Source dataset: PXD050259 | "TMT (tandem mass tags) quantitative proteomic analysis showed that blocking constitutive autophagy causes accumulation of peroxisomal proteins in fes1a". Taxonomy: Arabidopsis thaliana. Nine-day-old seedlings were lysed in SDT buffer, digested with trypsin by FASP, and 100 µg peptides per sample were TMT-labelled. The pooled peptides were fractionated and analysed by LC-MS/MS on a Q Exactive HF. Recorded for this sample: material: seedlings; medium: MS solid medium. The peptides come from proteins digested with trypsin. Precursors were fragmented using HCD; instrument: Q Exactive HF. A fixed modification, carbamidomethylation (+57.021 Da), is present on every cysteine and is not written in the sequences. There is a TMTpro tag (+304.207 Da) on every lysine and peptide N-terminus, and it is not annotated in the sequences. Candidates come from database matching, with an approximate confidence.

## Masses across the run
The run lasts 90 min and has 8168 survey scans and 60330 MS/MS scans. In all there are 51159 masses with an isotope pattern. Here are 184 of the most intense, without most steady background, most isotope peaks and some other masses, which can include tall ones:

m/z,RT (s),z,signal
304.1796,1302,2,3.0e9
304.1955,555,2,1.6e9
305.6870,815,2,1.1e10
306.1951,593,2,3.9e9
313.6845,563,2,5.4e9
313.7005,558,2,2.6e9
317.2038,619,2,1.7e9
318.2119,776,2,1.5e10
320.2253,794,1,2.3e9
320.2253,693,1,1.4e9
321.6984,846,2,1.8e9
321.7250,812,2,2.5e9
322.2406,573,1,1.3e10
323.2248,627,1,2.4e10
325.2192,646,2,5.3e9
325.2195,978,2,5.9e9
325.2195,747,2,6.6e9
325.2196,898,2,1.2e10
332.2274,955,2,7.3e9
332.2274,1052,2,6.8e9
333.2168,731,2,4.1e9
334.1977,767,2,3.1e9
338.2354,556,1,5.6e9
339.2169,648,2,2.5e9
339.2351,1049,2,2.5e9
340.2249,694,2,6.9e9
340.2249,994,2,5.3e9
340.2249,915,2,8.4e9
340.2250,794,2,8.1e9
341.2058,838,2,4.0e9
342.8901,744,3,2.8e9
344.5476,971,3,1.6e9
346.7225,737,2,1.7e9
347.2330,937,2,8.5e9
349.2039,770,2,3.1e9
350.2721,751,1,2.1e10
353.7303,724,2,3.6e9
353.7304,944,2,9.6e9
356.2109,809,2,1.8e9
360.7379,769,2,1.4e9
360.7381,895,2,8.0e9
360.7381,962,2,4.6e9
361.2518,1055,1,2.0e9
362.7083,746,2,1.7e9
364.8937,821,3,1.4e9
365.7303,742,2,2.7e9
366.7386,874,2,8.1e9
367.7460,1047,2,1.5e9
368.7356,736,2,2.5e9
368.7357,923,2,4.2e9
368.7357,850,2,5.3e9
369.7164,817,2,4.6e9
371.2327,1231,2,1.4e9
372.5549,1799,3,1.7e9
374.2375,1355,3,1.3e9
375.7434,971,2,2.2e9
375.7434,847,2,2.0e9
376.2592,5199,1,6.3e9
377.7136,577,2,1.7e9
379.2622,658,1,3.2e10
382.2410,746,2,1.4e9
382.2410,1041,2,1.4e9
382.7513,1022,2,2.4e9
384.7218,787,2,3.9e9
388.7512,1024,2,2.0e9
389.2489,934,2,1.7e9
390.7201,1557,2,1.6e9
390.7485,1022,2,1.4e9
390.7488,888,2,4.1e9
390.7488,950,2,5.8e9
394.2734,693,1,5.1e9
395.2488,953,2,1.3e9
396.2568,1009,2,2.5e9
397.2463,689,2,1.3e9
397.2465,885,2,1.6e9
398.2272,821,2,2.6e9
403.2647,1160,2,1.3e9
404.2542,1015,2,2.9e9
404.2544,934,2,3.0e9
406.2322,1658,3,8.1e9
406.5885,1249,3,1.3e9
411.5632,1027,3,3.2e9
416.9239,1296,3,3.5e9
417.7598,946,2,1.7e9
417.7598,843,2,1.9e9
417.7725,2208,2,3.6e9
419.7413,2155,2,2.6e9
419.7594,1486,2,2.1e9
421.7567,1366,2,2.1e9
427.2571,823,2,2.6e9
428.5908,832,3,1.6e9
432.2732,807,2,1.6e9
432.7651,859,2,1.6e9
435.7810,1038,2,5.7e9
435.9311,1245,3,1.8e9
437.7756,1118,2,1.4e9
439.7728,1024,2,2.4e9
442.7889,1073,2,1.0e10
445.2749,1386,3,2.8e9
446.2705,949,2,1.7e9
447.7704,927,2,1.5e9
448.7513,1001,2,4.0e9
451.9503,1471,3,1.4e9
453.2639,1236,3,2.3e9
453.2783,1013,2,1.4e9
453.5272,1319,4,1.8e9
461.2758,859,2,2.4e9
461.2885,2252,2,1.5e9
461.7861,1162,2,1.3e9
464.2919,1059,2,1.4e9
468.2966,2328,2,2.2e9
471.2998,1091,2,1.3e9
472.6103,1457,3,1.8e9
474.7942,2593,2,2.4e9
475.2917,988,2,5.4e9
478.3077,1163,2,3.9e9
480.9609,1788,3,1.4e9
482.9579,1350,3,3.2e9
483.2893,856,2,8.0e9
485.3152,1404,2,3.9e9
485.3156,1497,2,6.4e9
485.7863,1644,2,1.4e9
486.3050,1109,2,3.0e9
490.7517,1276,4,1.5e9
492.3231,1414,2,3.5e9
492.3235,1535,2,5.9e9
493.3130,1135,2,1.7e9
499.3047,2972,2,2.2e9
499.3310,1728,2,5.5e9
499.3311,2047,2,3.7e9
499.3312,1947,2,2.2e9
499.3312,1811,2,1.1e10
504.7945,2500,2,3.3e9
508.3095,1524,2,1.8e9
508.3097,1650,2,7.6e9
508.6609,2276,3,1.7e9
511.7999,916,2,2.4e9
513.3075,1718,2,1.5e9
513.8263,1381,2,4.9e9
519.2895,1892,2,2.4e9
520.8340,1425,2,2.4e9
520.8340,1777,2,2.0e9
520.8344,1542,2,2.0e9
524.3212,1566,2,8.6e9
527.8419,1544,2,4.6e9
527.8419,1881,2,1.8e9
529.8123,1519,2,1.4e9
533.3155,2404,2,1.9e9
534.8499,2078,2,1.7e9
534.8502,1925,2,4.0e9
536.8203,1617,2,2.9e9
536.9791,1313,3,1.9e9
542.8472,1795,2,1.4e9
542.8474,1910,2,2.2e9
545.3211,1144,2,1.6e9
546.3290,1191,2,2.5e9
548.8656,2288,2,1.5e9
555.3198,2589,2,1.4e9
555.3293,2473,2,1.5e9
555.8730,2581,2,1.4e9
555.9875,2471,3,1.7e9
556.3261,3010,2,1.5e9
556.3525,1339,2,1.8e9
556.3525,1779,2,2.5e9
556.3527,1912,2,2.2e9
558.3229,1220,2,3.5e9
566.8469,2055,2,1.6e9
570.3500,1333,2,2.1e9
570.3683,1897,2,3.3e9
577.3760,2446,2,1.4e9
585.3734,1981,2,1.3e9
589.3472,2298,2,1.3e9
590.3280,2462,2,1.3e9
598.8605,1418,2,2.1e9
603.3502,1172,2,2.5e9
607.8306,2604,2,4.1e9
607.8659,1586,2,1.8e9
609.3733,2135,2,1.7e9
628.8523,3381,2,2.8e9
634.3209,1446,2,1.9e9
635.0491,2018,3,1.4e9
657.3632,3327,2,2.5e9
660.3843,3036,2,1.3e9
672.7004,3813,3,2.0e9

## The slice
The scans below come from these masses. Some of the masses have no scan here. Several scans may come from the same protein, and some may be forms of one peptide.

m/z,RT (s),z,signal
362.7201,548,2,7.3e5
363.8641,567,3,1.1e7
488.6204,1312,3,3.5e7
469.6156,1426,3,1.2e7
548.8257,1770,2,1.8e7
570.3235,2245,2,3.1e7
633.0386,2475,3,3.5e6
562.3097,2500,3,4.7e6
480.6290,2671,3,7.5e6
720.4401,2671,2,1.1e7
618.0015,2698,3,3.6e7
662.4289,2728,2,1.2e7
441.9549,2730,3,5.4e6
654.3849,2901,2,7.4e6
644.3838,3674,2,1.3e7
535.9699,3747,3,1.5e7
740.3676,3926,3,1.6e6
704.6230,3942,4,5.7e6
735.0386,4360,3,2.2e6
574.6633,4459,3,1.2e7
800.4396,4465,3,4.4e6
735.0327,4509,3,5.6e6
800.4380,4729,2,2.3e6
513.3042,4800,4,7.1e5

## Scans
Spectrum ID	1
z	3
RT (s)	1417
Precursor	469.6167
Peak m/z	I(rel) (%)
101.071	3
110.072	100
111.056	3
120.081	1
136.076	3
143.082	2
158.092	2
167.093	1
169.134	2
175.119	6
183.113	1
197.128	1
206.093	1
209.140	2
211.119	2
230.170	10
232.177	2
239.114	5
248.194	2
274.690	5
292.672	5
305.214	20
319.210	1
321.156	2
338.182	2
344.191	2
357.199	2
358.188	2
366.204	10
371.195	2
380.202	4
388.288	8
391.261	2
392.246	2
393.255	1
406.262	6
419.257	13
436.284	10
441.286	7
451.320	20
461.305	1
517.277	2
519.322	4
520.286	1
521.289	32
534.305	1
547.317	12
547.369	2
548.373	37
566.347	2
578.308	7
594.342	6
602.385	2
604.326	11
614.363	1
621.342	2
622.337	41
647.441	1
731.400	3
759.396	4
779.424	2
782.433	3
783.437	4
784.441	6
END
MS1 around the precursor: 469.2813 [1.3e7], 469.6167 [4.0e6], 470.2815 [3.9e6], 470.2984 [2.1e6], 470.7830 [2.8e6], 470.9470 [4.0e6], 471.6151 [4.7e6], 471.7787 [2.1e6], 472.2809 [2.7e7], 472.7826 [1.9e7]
Ions assigned:
imm H 110.072
b3 622.337
y2 548.373
b2 521.289
y1 451.320
tag ion 305.214
b3-H2O 604.326
b1 406.262
a3 594.342
int(TH) 239.114
y2^2 274.690
b4^2 380.202
b4 759.396
a4 731.400
int(TH-CO) 211.119
int(THV) 338.182
b4-H2O^2 371.195
int(VP-CO) 169.134
y3 647.441
int(VP) 197.128
Proposed sequence: TDTHVPK at M+1
Confidence: 0.98

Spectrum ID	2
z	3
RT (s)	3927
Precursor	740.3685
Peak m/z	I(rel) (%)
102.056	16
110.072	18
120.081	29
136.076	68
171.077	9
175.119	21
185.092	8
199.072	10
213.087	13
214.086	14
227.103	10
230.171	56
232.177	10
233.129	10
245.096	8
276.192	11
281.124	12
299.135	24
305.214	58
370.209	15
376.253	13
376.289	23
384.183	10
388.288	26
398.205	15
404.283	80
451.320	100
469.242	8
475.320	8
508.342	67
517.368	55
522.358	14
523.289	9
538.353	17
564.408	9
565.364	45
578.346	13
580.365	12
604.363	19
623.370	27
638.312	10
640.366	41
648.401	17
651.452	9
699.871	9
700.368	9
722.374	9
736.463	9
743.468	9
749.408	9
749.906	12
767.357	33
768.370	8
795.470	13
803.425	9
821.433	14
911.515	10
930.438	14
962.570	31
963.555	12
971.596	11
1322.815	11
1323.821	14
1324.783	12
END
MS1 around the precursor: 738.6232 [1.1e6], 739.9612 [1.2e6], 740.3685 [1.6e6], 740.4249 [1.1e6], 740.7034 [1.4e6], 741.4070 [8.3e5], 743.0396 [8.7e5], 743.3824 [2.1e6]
Ions assigned:
y1 451.320
imm Y 136.076
y2 508.342
tag ion 305.214
y3 565.364
b4 767.357
imm F 120.081
y4-CH4SO 648.401
imm E 102.056
y5-CH4SO 795.470
b1 376.253
b3 638.312
b2 523.289
Proposed sequence: AM(ox)DEYTSEIFM(ox)GGK
Confidence: 0.99

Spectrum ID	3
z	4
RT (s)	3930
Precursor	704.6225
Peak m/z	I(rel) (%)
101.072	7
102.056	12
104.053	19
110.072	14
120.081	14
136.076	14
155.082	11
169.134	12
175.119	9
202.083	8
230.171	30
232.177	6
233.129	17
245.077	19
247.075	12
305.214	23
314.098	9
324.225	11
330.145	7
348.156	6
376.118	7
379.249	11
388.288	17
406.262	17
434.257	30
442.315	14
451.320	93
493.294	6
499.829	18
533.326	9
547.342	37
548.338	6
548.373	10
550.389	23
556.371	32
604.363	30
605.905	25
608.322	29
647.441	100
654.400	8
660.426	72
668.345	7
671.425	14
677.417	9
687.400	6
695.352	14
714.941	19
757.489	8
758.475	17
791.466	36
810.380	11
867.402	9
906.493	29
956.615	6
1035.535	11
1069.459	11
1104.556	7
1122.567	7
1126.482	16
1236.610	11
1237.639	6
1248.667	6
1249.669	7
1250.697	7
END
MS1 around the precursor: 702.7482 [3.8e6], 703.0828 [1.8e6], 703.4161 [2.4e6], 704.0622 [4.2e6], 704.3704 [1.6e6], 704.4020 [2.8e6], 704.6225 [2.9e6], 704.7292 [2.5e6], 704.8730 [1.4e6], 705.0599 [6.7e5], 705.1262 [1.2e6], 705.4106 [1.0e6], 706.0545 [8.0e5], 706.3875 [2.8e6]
Ions assigned:
y1 451.320
y4^2 556.371
b3 608.322
y5^2 605.905
tag ion 305.214
y7^2 714.941
imm M 104.053
y3^2 499.829
b1 406.262
b9 1126.482
y6^2 671.425
b4 695.352
y2^2 442.315
imm Y 136.076
b8 1069.459
b5 810.380
b6 867.402
int(PYS-H2O) 330.145
b2 493.294
int(PYS) 348.156
Proposed sequence: TSDSN(deam)GSDGPYSMVLDKK at M+1
Confidence: 0.90

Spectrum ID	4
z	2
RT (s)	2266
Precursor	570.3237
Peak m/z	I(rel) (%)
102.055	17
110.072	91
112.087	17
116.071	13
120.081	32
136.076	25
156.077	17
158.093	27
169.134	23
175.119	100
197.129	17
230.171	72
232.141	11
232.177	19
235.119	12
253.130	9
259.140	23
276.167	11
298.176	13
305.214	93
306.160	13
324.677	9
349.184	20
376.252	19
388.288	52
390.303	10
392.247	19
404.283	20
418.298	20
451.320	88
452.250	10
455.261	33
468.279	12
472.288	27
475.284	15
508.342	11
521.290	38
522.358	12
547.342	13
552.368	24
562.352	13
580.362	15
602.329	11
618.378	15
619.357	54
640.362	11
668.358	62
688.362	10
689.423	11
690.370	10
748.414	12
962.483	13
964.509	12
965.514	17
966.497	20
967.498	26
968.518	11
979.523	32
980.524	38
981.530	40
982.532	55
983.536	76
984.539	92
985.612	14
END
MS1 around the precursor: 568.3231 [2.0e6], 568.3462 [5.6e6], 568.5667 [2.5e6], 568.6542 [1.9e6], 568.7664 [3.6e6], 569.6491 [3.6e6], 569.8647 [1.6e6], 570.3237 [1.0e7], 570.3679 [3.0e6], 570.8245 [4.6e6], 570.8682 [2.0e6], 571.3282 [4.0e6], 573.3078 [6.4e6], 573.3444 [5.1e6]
Ions assigned:
y1 175.119
tag ion 305.214
b3 668.358
y5 619.357
b2 521.290
y4-NH3 455.261
imm F 120.081
y1-NH3 158.093
y4 472.288
y2-NH3 259.140
b1 392.247
imm R-NH3 112.087
imm E 102.055
int(PVT) 298.176
a3 640.362
y5-NH3 602.329
y2 276.167
Proposed sequence: SEFPVTR
Confidence: 0.99

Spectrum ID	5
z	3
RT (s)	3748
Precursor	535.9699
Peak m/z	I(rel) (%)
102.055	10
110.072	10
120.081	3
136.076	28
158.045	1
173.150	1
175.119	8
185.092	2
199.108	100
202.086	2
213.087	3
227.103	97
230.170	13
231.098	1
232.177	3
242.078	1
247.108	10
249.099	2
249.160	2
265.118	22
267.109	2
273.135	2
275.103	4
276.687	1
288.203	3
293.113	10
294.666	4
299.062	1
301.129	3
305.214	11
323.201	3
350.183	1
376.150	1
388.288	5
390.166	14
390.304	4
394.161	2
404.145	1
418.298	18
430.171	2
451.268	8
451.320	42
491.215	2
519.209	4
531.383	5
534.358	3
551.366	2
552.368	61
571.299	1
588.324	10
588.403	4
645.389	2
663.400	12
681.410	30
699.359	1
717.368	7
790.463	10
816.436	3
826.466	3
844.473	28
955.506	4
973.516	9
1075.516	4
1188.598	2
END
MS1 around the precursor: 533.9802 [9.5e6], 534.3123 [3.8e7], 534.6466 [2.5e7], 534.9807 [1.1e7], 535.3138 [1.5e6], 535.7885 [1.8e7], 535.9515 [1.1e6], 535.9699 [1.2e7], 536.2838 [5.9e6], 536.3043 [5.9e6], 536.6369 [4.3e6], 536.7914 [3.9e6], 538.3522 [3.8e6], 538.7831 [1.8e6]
Ions assigned:
imm Y 136.076
b1 418.298
tag ion 305.214
imm H 110.072
y4 588.324
imm E 102.055
b5 790.463
y3 451.268
y1 175.119
y5 717.368
b2 531.383
y4^2 294.666
a1 390.304
y9 1075.516
b3 588.403
y2 288.203
y6 816.436
y10 1188.598
y5-H2O^2 350.183
y5-H2O 699.359
y4-NH3 571.299
Proposed sequence: LIGSDVEHYIR
Confidence: 0.99

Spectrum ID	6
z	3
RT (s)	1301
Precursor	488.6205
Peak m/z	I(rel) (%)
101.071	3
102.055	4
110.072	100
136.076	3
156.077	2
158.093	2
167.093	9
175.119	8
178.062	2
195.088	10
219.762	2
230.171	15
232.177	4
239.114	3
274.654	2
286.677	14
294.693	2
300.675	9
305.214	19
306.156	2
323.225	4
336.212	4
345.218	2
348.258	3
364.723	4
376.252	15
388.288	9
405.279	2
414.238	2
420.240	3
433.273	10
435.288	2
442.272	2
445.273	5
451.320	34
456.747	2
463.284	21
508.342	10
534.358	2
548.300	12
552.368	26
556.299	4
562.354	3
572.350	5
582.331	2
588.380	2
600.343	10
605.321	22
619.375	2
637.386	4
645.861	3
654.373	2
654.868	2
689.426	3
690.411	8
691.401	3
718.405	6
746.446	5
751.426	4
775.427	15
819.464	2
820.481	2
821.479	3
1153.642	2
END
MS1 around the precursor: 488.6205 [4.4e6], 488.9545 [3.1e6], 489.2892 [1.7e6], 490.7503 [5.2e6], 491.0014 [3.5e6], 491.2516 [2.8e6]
Ions assigned:
imm H 110.072
y1 451.320
y2 552.368
b3 605.321
tag ion 305.214
b5 775.427
b2 548.300
int(GH) 195.088
b1 433.273
int(GH-CO) 167.093
a4 690.411
b4 718.405
y4 746.446
y3-H2O^2 336.212
y4-H2O^2 364.723
imm Q 101.071
y3 689.426
int(HT) 239.114
y3^2 345.218
a1 405.279
y2-H2O 534.358
b6^2 456.747
Proposed sequence: QDGIGHTK
Confidence: 0.99

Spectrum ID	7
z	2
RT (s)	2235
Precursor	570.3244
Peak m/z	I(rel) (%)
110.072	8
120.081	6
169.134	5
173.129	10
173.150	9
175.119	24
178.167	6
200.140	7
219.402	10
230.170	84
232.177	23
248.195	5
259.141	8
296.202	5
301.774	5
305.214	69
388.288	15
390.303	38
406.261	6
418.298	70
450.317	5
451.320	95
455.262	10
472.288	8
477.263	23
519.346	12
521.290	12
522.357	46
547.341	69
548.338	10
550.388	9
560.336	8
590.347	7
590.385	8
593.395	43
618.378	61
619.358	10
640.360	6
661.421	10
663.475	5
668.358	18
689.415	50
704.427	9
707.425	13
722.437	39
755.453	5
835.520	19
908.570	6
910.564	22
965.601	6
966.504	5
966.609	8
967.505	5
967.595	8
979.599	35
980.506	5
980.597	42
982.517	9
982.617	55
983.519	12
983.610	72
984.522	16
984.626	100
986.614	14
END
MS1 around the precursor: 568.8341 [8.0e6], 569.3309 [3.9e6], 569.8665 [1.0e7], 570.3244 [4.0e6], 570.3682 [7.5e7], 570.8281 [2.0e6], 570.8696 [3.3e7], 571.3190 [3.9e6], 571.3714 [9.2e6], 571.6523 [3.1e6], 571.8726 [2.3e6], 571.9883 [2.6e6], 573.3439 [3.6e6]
The same precursor as scan 4. Shared peaks include scan 4's b2, b3, y1, y4 and y5.
Ions assigned:
tag ion 305.214
y1 175.119
b3 668.358
b2 521.290
y5 619.358
y4-NH3 455.262
y4 472.288
y2-NH3 259.141
a3 640.360
imm F 120.081
Proposed sequence: SEFPVTR
Confidence: 0.90

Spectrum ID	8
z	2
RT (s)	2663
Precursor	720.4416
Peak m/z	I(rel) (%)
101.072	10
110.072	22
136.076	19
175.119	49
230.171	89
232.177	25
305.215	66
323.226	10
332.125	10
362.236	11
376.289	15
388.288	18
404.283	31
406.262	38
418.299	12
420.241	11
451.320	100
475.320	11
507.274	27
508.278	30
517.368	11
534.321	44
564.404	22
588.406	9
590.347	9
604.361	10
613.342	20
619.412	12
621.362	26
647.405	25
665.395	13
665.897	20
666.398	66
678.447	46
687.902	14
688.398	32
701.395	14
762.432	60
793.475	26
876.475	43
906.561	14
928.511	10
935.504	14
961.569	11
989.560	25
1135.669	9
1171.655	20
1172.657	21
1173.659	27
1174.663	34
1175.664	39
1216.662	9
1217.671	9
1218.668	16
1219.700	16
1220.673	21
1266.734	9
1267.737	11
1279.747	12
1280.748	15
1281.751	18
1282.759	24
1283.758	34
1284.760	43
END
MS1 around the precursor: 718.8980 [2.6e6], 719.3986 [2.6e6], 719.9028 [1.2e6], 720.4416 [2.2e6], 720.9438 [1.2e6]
Ions assigned:
y1 451.320
tag ion 305.215
b4 762.432
y3 678.447
b2 534.321
b5 876.475
b1 406.262
y4 793.475
b3 647.405
b6 989.560
y2 564.404
y5 906.561
a3 619.412
a6 961.569
imm Q 101.072
Proposed sequence: TQIDNIK
Confidence: 0.99

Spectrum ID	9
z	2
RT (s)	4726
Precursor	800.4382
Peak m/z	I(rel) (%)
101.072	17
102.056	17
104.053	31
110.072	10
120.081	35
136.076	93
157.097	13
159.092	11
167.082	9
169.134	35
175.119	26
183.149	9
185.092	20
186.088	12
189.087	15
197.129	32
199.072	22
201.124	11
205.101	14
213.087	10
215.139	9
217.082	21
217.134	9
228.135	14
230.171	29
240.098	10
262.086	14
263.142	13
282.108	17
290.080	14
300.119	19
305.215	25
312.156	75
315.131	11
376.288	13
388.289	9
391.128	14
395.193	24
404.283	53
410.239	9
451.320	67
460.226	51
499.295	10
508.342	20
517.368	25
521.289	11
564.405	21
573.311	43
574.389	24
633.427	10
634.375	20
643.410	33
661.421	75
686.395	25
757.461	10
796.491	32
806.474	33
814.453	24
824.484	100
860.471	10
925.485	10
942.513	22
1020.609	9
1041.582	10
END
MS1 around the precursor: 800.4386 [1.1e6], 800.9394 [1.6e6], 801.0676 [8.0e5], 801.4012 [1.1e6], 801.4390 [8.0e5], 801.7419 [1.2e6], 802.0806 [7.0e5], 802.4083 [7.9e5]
Ions assigned:
b5 824.484
imm Y 136.076
int(PVD) 312.156
b4 661.421
b1 404.283
b5-H2O 806.474
b4-H2O 643.410
a5 796.491
imm M 104.053
tag ion 305.215
b2 517.368
b3 574.389
a1 376.288
y2 263.142
a4 633.427
b7 1020.609
Proposed sequence: VLGSYPVDTTML
Confidence: 0.80

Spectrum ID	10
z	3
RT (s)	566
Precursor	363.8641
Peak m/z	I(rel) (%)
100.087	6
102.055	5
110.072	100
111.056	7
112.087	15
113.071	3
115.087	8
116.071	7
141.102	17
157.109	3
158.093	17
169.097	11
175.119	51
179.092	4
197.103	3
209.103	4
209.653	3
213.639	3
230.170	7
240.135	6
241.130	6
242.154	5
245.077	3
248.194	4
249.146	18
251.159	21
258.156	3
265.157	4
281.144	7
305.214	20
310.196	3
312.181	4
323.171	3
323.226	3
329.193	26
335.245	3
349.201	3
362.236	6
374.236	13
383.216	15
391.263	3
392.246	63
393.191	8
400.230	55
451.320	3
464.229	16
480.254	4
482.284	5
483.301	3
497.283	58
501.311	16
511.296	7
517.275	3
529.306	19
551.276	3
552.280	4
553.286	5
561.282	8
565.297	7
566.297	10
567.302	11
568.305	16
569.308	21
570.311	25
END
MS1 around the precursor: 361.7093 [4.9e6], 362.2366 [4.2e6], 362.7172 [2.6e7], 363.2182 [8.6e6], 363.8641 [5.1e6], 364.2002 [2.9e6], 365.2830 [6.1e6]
Ions assigned:
imm H 110.072
b1 392.246
y5-CH4SO 497.283
y4-CH4SO 400.230
y1 175.119
y3-CH4SO 329.193
tag ion 305.214
b2 529.306
y5-CH4SO^2 249.146
y1-NH3 158.093
y4 464.229
a2 501.311
imm R-NH3 112.087
y3 393.191
y5 561.282
y5^2 281.144
b2-H2O 511.296
int(PAA) 240.135
b2^2 265.157
y1-H2O 157.109
y2-CH4SO 258.156
b4^2 349.201
Proposed sequence: SHPAAM(ox)R
Confidence: 0.99

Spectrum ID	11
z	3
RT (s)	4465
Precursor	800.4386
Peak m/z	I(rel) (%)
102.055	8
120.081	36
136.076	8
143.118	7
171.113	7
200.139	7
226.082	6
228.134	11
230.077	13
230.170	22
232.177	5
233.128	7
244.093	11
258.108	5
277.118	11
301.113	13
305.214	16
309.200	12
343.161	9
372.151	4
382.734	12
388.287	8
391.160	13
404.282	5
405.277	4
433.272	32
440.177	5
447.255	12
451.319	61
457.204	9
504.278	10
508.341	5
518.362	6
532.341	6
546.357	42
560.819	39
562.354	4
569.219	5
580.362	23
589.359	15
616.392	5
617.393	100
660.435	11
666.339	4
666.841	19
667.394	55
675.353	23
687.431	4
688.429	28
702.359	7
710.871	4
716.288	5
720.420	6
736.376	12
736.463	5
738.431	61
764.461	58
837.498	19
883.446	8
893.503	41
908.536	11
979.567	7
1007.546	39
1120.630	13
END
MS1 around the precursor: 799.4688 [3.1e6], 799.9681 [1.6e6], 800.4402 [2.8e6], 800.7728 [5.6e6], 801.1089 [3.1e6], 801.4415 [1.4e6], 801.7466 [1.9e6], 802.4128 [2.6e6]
Ions assigned:
b3 617.393
y1 451.319
y4 738.431
b4 764.461
y3 667.394
b2 546.357
b5 893.503
b6 1007.546
imm F 120.081
b1 433.272
y2 580.362
y5 837.498
tag ion 305.214
b7 1120.630
int(NDA) 301.113
int(FEN) 391.160
int(ND) 230.077
int(FE) 277.118
int(NL) 228.134
int(EN) 244.093
y6 908.536
int(LND) 343.161
int(NLND) 457.204
y14-NH3^2 883.446
imm E 102.055
int(NL-CO) 200.139
int(AV) 171.113
int(AV-CO) 143.118
y7 979.567
int(EN-H2O) 226.082
y4-H2O 720.420
a2 518.362
a4 736.463
int(DAA) 258.108
int(NDAA) 372.151
a1 405.277
y2-H2O 562.354
Proposed sequence: QIAFENLNDAAAVASEK
Confidence: 0.99

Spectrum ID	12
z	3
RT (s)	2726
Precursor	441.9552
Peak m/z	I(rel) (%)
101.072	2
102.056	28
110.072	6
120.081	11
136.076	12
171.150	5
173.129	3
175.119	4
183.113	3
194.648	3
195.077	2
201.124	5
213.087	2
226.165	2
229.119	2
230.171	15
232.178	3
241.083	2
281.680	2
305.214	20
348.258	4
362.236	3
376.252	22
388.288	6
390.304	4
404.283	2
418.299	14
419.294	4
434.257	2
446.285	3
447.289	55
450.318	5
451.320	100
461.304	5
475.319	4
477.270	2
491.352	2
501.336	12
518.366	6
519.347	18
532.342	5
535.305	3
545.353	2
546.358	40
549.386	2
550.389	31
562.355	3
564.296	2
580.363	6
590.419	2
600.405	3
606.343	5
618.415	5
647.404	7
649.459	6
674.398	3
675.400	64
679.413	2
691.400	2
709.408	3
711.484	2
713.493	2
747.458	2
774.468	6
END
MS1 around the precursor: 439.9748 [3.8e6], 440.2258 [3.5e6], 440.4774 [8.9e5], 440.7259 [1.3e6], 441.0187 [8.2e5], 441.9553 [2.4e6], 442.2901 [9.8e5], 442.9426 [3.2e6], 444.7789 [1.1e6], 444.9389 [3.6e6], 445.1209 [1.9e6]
Ions assigned:
y1 451.320
b4 675.400
b2 447.289
b3 546.358
y2 550.389
imm E 102.056
b1 376.252
tag ion 305.214
a4 647.404
b5 774.468
a3 518.366
y3 649.459
int(VE-CO) 201.124
a2 419.294
a1 348.258
int(VE) 229.119
y1^2 226.165
Proposed sequence: AAVEVVK
Confidence: 0.95

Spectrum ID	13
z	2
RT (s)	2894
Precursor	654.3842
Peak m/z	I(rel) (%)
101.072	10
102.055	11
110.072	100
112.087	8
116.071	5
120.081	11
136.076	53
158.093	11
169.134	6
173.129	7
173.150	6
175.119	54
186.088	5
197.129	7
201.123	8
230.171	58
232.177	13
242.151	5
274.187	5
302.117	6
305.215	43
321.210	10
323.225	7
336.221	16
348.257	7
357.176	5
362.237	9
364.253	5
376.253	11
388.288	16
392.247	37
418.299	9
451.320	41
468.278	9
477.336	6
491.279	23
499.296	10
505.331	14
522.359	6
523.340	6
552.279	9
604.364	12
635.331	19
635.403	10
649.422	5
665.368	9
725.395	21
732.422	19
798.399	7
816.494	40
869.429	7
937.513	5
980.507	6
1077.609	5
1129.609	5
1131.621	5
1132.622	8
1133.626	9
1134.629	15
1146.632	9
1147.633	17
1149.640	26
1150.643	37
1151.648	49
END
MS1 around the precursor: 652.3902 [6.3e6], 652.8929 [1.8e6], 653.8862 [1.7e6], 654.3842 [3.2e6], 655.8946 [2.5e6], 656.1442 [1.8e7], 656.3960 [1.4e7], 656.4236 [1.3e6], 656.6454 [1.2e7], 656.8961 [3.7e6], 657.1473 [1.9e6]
Ions assigned:
y1 175.119
tag ion 305.215
y7 816.494
b2 491.279
b4 732.422
b3 604.364
b1 376.253
y1-NH3 158.093
imm Q 101.072
imm R-NH3 112.087
a1 348.257
y2 274.187
Proposed sequence: ADLQLSTVR at M+1
Confidence: 0.99

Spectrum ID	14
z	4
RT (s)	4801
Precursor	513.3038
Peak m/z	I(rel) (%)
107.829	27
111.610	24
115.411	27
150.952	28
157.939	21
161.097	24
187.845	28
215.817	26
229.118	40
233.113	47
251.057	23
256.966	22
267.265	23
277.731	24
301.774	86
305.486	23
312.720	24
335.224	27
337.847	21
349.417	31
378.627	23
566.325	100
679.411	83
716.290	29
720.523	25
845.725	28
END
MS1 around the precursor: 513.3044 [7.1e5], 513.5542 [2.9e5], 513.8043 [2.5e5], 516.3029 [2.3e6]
Ions assigned: nothing assigned
Proposed sequence: no reliable match

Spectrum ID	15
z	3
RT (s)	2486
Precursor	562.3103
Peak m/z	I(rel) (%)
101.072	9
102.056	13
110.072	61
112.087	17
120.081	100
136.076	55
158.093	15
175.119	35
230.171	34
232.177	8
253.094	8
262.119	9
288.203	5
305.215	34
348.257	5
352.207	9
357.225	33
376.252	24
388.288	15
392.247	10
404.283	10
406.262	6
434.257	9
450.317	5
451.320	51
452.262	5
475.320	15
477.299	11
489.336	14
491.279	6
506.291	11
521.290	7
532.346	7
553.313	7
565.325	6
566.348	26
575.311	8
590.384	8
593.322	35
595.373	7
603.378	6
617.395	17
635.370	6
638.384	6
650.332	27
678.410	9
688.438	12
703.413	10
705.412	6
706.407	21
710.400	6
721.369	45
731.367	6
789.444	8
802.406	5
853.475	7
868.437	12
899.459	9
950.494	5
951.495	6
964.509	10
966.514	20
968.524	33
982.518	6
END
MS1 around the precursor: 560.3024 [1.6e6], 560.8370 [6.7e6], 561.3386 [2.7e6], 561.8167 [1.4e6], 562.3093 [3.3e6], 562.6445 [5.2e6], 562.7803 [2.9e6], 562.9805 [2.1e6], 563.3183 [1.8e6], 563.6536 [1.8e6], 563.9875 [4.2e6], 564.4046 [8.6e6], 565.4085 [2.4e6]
Ions assigned:
imm F 120.081
imm H 110.072
y1 451.320
b3 593.322
tag ion 305.215
y2 566.348
b4 706.407
imm E 102.056
b2 506.291
b6-H2O 964.509
b1 392.247
y3 703.413
a4 678.410
y3^2 352.207
b3-H2O 575.311
b5 853.475
a3 565.325
b6 982.518
Proposed sequence: SNSLFEHDK
Confidence: 0.99
Another precursor seems to contribute: TALTPPASGSEVPR (3+, m/z 562.98): y1 175.119, b2 477.299, b3 590.384, y7 731.367, y8 802.406, y9 899.459

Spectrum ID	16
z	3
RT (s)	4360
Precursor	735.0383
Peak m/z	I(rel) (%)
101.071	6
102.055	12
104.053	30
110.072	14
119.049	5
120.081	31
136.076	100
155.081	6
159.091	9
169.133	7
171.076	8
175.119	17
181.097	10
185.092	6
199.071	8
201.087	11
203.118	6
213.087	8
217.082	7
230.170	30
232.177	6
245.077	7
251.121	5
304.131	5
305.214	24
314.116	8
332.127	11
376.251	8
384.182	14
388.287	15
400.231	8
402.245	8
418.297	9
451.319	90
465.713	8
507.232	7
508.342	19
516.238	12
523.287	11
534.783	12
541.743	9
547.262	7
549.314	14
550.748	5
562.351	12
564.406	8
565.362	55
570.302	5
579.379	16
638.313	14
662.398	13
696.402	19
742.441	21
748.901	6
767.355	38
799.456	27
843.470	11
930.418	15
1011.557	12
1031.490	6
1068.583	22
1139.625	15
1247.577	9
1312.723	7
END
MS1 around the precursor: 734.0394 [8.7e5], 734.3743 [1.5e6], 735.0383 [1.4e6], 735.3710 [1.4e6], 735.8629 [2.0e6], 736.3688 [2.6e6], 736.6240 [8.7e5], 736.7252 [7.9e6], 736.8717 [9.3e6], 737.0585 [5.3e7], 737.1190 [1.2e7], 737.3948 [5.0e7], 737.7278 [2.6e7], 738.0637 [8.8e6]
Relative to scan 2, the neutral mass is about 15.99 Da lighter. Recurring here: scan 2's b1, b2, b3, b4, y1, y2 and y3.
Ions assigned:
imm Y 136.076
y1 451.319
y3 565.362
b4 767.355
imm F 120.081
imm M 104.053
tag ion 305.214
y2 508.342
y4 696.402
b5 930.418
b3 638.313
imm E 102.055
b2 523.287
y5 843.470
b1 376.251
int(SE-H2O) 199.071
int(SE) 217.082
int(DE) 245.077
Proposed sequence: AM(ox)DEYTSEIFMGGK
Confidence: 0.99

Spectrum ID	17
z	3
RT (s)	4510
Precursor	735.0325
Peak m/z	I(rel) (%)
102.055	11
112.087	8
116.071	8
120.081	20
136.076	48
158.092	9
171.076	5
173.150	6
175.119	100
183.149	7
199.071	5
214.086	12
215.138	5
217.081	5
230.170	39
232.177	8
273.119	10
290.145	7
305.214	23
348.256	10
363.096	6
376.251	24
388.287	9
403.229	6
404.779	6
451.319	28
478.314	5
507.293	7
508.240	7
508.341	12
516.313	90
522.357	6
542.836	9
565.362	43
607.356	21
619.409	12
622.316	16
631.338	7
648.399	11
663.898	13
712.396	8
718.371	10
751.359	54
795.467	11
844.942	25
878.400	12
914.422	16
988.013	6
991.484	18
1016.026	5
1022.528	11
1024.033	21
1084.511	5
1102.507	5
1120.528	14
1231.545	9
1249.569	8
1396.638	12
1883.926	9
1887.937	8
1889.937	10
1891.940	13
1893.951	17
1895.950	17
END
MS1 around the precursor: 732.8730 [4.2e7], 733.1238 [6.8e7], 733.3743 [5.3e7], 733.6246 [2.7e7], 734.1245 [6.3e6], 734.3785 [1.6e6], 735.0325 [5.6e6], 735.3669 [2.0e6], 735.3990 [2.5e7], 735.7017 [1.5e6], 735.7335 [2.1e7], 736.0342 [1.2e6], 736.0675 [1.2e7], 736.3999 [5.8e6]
The same precursor as scan 16, but 2 min later. A modification may sit on another residue here, which would move the fragments between the two sites. The peaks in common include that scan's b1, y1, y2 and y3.
Ions assigned:
b4 751.359
imm Y 136.076
y3 565.362
y1 451.319
b1 376.251
tag ion 305.214
imm F 120.081
b3 622.316
b5 914.422
y2 508.341
imm E 102.055
y5-CH4SO 795.467
y4-CH4SO 648.399
a1 348.256
b8 1231.545
y4 712.396
b2 507.293
b7 1102.507
Proposed sequence: AMDEYTSEIFM(ox)GGK
Confidence: 0.99
Another precursor seems to contribute: AKFEELCSDLLDR (3+, m/z 735.40): y1 175.119, y2 290.145, y3 403.229, y4 516.313, y5 631.338, y6 718.371, y7 878.400, y8 991.484, y9 1120.528, y10 1249.569, y11 1396.638

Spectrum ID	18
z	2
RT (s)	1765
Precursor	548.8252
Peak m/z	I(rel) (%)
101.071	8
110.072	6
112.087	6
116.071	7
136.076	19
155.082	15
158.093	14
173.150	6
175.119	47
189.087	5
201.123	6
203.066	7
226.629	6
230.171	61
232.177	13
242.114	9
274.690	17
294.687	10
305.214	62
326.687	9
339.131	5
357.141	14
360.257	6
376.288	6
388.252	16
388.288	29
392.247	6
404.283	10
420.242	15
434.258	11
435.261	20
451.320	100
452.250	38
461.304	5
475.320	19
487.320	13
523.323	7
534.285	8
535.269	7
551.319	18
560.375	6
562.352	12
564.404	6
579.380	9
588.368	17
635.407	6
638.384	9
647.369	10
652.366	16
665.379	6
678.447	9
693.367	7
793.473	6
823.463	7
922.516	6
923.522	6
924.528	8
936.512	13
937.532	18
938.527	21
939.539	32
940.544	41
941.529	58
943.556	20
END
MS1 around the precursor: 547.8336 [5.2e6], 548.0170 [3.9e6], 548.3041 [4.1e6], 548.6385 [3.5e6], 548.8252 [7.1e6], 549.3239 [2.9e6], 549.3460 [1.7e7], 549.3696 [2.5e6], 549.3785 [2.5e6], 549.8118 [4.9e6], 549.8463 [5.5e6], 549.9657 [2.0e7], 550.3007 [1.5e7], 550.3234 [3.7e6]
Ions assigned:
tag ion 305.214
y1 175.119
imm Y 136.076
b2 475.320
y1-NH3 158.093
b1 404.283
b3 638.384
imm Q 101.071
y6 693.367
b5 823.463
imm R-NH3 112.087
a1 376.288
Proposed sequence: VAYQGVR
Confidence: 0.90

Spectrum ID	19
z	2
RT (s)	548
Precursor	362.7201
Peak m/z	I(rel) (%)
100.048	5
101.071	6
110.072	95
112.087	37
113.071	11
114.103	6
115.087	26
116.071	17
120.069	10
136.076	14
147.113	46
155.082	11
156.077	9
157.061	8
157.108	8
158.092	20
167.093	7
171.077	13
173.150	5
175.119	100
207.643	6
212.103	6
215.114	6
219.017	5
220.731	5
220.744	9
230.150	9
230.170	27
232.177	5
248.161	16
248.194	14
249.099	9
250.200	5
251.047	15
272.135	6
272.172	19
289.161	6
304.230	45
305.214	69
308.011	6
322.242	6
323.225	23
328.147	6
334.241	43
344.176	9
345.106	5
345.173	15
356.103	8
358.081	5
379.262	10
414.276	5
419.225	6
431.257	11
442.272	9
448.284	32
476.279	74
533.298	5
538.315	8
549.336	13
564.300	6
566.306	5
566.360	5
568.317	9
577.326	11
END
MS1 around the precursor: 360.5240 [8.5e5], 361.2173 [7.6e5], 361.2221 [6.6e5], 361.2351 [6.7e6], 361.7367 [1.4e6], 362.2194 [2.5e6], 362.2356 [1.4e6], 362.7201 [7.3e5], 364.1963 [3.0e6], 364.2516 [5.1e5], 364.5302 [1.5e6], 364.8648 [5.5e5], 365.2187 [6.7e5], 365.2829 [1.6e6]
Ions assigned: nothing assigned
Proposed sequence: no confident match

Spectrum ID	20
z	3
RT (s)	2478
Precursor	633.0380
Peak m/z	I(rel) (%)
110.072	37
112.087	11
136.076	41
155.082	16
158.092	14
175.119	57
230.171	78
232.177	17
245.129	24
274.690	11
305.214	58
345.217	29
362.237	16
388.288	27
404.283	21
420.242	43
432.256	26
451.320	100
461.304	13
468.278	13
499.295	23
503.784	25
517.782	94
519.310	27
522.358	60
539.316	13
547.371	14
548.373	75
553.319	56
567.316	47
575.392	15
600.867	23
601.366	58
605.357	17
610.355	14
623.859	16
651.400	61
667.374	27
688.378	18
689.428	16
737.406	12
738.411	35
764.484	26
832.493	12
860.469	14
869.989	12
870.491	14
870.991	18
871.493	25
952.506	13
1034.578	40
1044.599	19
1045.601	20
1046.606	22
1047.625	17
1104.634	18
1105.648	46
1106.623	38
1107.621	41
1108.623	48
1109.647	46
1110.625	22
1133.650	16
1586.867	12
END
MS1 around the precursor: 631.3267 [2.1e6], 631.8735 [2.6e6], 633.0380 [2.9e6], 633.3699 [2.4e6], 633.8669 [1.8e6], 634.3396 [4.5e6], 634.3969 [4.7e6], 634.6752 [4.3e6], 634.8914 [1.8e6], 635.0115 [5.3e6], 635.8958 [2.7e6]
Ions assigned:
y1 451.320
b7^2 517.782
y3 651.400
y2 522.358
tag ion 305.214
b8^2 567.316
b3^2 345.217
y4 764.484
b10^2 688.378
b9^2 623.859
b3 689.428
imm R-NH3 112.087
Proposed sequence: RLDSSGNVIEAK
Confidence: 0.99

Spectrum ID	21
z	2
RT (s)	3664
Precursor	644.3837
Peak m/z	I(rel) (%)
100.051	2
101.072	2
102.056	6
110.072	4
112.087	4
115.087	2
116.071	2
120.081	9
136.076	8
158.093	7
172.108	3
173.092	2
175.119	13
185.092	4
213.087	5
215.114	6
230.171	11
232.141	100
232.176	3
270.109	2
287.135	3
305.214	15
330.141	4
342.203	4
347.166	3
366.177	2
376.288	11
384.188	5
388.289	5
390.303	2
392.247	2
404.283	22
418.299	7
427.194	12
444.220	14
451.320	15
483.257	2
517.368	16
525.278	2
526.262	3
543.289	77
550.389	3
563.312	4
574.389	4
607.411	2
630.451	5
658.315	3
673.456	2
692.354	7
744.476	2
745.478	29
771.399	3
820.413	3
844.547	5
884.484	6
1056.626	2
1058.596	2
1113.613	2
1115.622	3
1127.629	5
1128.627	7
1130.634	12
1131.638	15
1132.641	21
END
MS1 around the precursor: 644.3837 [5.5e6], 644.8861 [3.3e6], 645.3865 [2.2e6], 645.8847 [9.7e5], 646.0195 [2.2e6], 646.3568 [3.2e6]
Ions assigned: nothing assigned
Proposed sequence: no peptide assigned

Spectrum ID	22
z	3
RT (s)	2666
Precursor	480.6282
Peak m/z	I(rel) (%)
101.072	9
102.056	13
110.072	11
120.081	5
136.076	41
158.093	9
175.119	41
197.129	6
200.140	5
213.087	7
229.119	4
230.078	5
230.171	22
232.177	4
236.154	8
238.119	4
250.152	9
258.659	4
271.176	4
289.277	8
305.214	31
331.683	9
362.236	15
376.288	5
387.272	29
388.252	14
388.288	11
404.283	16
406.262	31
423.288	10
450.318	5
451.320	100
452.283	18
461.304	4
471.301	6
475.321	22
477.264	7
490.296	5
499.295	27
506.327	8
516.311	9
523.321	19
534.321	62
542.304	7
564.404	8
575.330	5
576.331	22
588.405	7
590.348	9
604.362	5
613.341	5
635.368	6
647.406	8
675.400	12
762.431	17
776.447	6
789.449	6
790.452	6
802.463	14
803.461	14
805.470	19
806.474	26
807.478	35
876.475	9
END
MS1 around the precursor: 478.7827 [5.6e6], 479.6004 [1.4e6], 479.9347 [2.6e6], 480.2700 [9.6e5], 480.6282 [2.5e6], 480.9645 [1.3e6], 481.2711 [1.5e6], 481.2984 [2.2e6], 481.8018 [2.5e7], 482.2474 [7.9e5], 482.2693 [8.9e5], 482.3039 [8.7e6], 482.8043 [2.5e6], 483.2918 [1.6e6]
The same neutral mass as scan 8, at another charge and at about the same time. The peaks in common include that scan's b1, b2, b3, b4, b5, y1 and y2.
Ions assigned:
y1 451.320
b2 534.321
tag ion 305.214
b1 406.262
b4 762.431
b5 876.475
imm Q 101.072
b2-H2O 516.311
y2 564.404
b3 647.406
a2 506.327
y4-NH3 776.447
Proposed sequence: TQIDNIK
Confidence: 0.99

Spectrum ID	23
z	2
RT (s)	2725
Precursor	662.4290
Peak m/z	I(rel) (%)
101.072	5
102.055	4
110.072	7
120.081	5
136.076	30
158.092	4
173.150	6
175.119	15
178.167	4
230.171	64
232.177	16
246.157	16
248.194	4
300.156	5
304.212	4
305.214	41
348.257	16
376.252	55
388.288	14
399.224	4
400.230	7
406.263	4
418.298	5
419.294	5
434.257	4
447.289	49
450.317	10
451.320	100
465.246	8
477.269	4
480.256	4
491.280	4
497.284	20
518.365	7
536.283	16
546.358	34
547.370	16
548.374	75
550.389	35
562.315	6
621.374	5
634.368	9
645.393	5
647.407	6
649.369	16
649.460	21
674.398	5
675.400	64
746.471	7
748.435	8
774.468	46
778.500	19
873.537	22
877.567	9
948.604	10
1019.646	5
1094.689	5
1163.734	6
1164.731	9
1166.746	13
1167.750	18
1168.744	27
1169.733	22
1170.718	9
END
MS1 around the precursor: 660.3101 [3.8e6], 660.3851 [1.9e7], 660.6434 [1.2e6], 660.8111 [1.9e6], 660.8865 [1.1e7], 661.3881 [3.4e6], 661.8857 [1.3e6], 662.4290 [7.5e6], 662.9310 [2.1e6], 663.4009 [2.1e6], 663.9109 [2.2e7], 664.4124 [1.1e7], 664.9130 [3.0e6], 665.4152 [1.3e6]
The same neutral mass as scan 12, in a different charge state and at about the same time. The peaks in common include that scan's b1, b2, b3, b4, b5, y1, y2 and y3.
Ions assigned:
y1 451.320
b4 675.400
b1 376.252
b2 447.289
b5 774.468
tag ion 305.214
y2 550.389
b3 546.358
b6 873.537
y3 649.460
y4 778.500
a1 348.257
y6 948.604
y5 877.567
a5 746.471
a3 518.365
a4 647.407
a2 419.294
int(AVE) 300.156
int(AVEV) 399.224
imm E 102.055
Proposed sequence: AAVEVVK
Confidence: 0.99

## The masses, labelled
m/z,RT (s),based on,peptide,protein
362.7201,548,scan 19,unlabelled,-
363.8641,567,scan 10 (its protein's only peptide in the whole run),SHPAAM(ox)R,RIC1 C-terminal alpha solenoid region domain-containing protein (A0A5S9XMS9) (rests on one peptide)
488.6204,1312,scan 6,QDGIGHTK,Endoplasmic reticulum vesicle transporter protein (A0A178WAG4)
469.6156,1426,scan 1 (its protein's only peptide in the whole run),TDTHVPK at M+1,IPS3 (rests on one peptide)
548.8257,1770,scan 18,VAYQGVR,ADT2
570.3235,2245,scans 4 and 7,SEFPVTR,Glycine-rich protein (Q9C9N4)
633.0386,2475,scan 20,RLDSSGNVIEAK,Endoplasmic reticulum vesicle transporter protein (A0A178WAG4)
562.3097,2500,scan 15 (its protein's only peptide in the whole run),SNSLFEHDK,PGLP2 (rests on one peptide)
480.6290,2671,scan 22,TQIDNIK,Glycine-rich protein (Q9C9N4)
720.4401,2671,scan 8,TQIDNIK,Glycine-rich protein (Q9C9N4)
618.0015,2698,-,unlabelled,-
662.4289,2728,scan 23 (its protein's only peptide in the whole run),AAVEVVK,DSS1(V) (rests on one peptide)
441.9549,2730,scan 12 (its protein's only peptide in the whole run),AAVEVVK,DSS1(V) (rests on one peptide)
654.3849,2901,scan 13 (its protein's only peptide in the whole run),ADLQLSTVR at M+1,RIC1 C-terminal alpha solenoid region domain-containing protein (A0A5S9XMS9) (rests on one peptide)
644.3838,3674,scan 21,unlabelled,-
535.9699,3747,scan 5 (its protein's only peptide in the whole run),LIGSDVEHYIR,ndhM (rests on one peptide)
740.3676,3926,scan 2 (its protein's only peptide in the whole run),AM(ox)DEYTSEIFM(ox)GGK,IPS3 (or a close relative) (rests on one peptide)
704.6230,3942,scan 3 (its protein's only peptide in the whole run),TSDSN(deam)GSDGPYSMVLDKK at M+1,At1g78830 (rests on one peptide)
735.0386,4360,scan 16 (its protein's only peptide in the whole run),AM(ox)DEYTSEIFMGGK,IPS3 (or a close relative) (rests on one peptide)
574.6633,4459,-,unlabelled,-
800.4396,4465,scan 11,QIAFENLNDAAAVASEK,ADT2
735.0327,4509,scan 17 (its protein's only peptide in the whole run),AMDEYTSEIFM(ox)GGK,IPS3 (or a close relative) (rests on one peptide)
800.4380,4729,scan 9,VLGSYPVDTTML (uncertain),"ADT2, if the peptide is right"
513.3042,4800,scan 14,unlabelled,-

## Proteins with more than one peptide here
- Scans 1, 2, 16 and 17: 2 peptides of Probable inositol 3-phosphate synthase isozyme 3 (IPS3, Q9LX12). These scans cover residues 55-61 and 398-411 of its 510 residues. 1 of the peptides could also come from a close relative.
- Scans 4, 7, 8 and 22: 2 peptides of Glycine-rich protein (At1g66820, Q9C9N4). These scans cover residues 19-25 and 29-35 of its 109 residues.
- Scans 6 and 20: 2 peptides of Endoplasmic reticulum vesicle transporter protein (At1g22200, A0A178WAG4). These scans cover residues 108-127 of its 386 residues.
- Scans 10 and 13: 2 peptides of RIC1 C-terminal alpha solenoid region domain-containing protein (C24_LOCUS16402, A0A5S9XMS9). These scans cover residues 581-589 and 598-604 of its 1686 residues.
- Scans 11 and 18: 2 peptides of Arogenate dehydratase/prephenate dehydratase 2, chloroplastic (ADT2, Q9SSE7). These scans cover residues 101-107 and 230-246 of its 381 residues. Scan 9 may belong here too.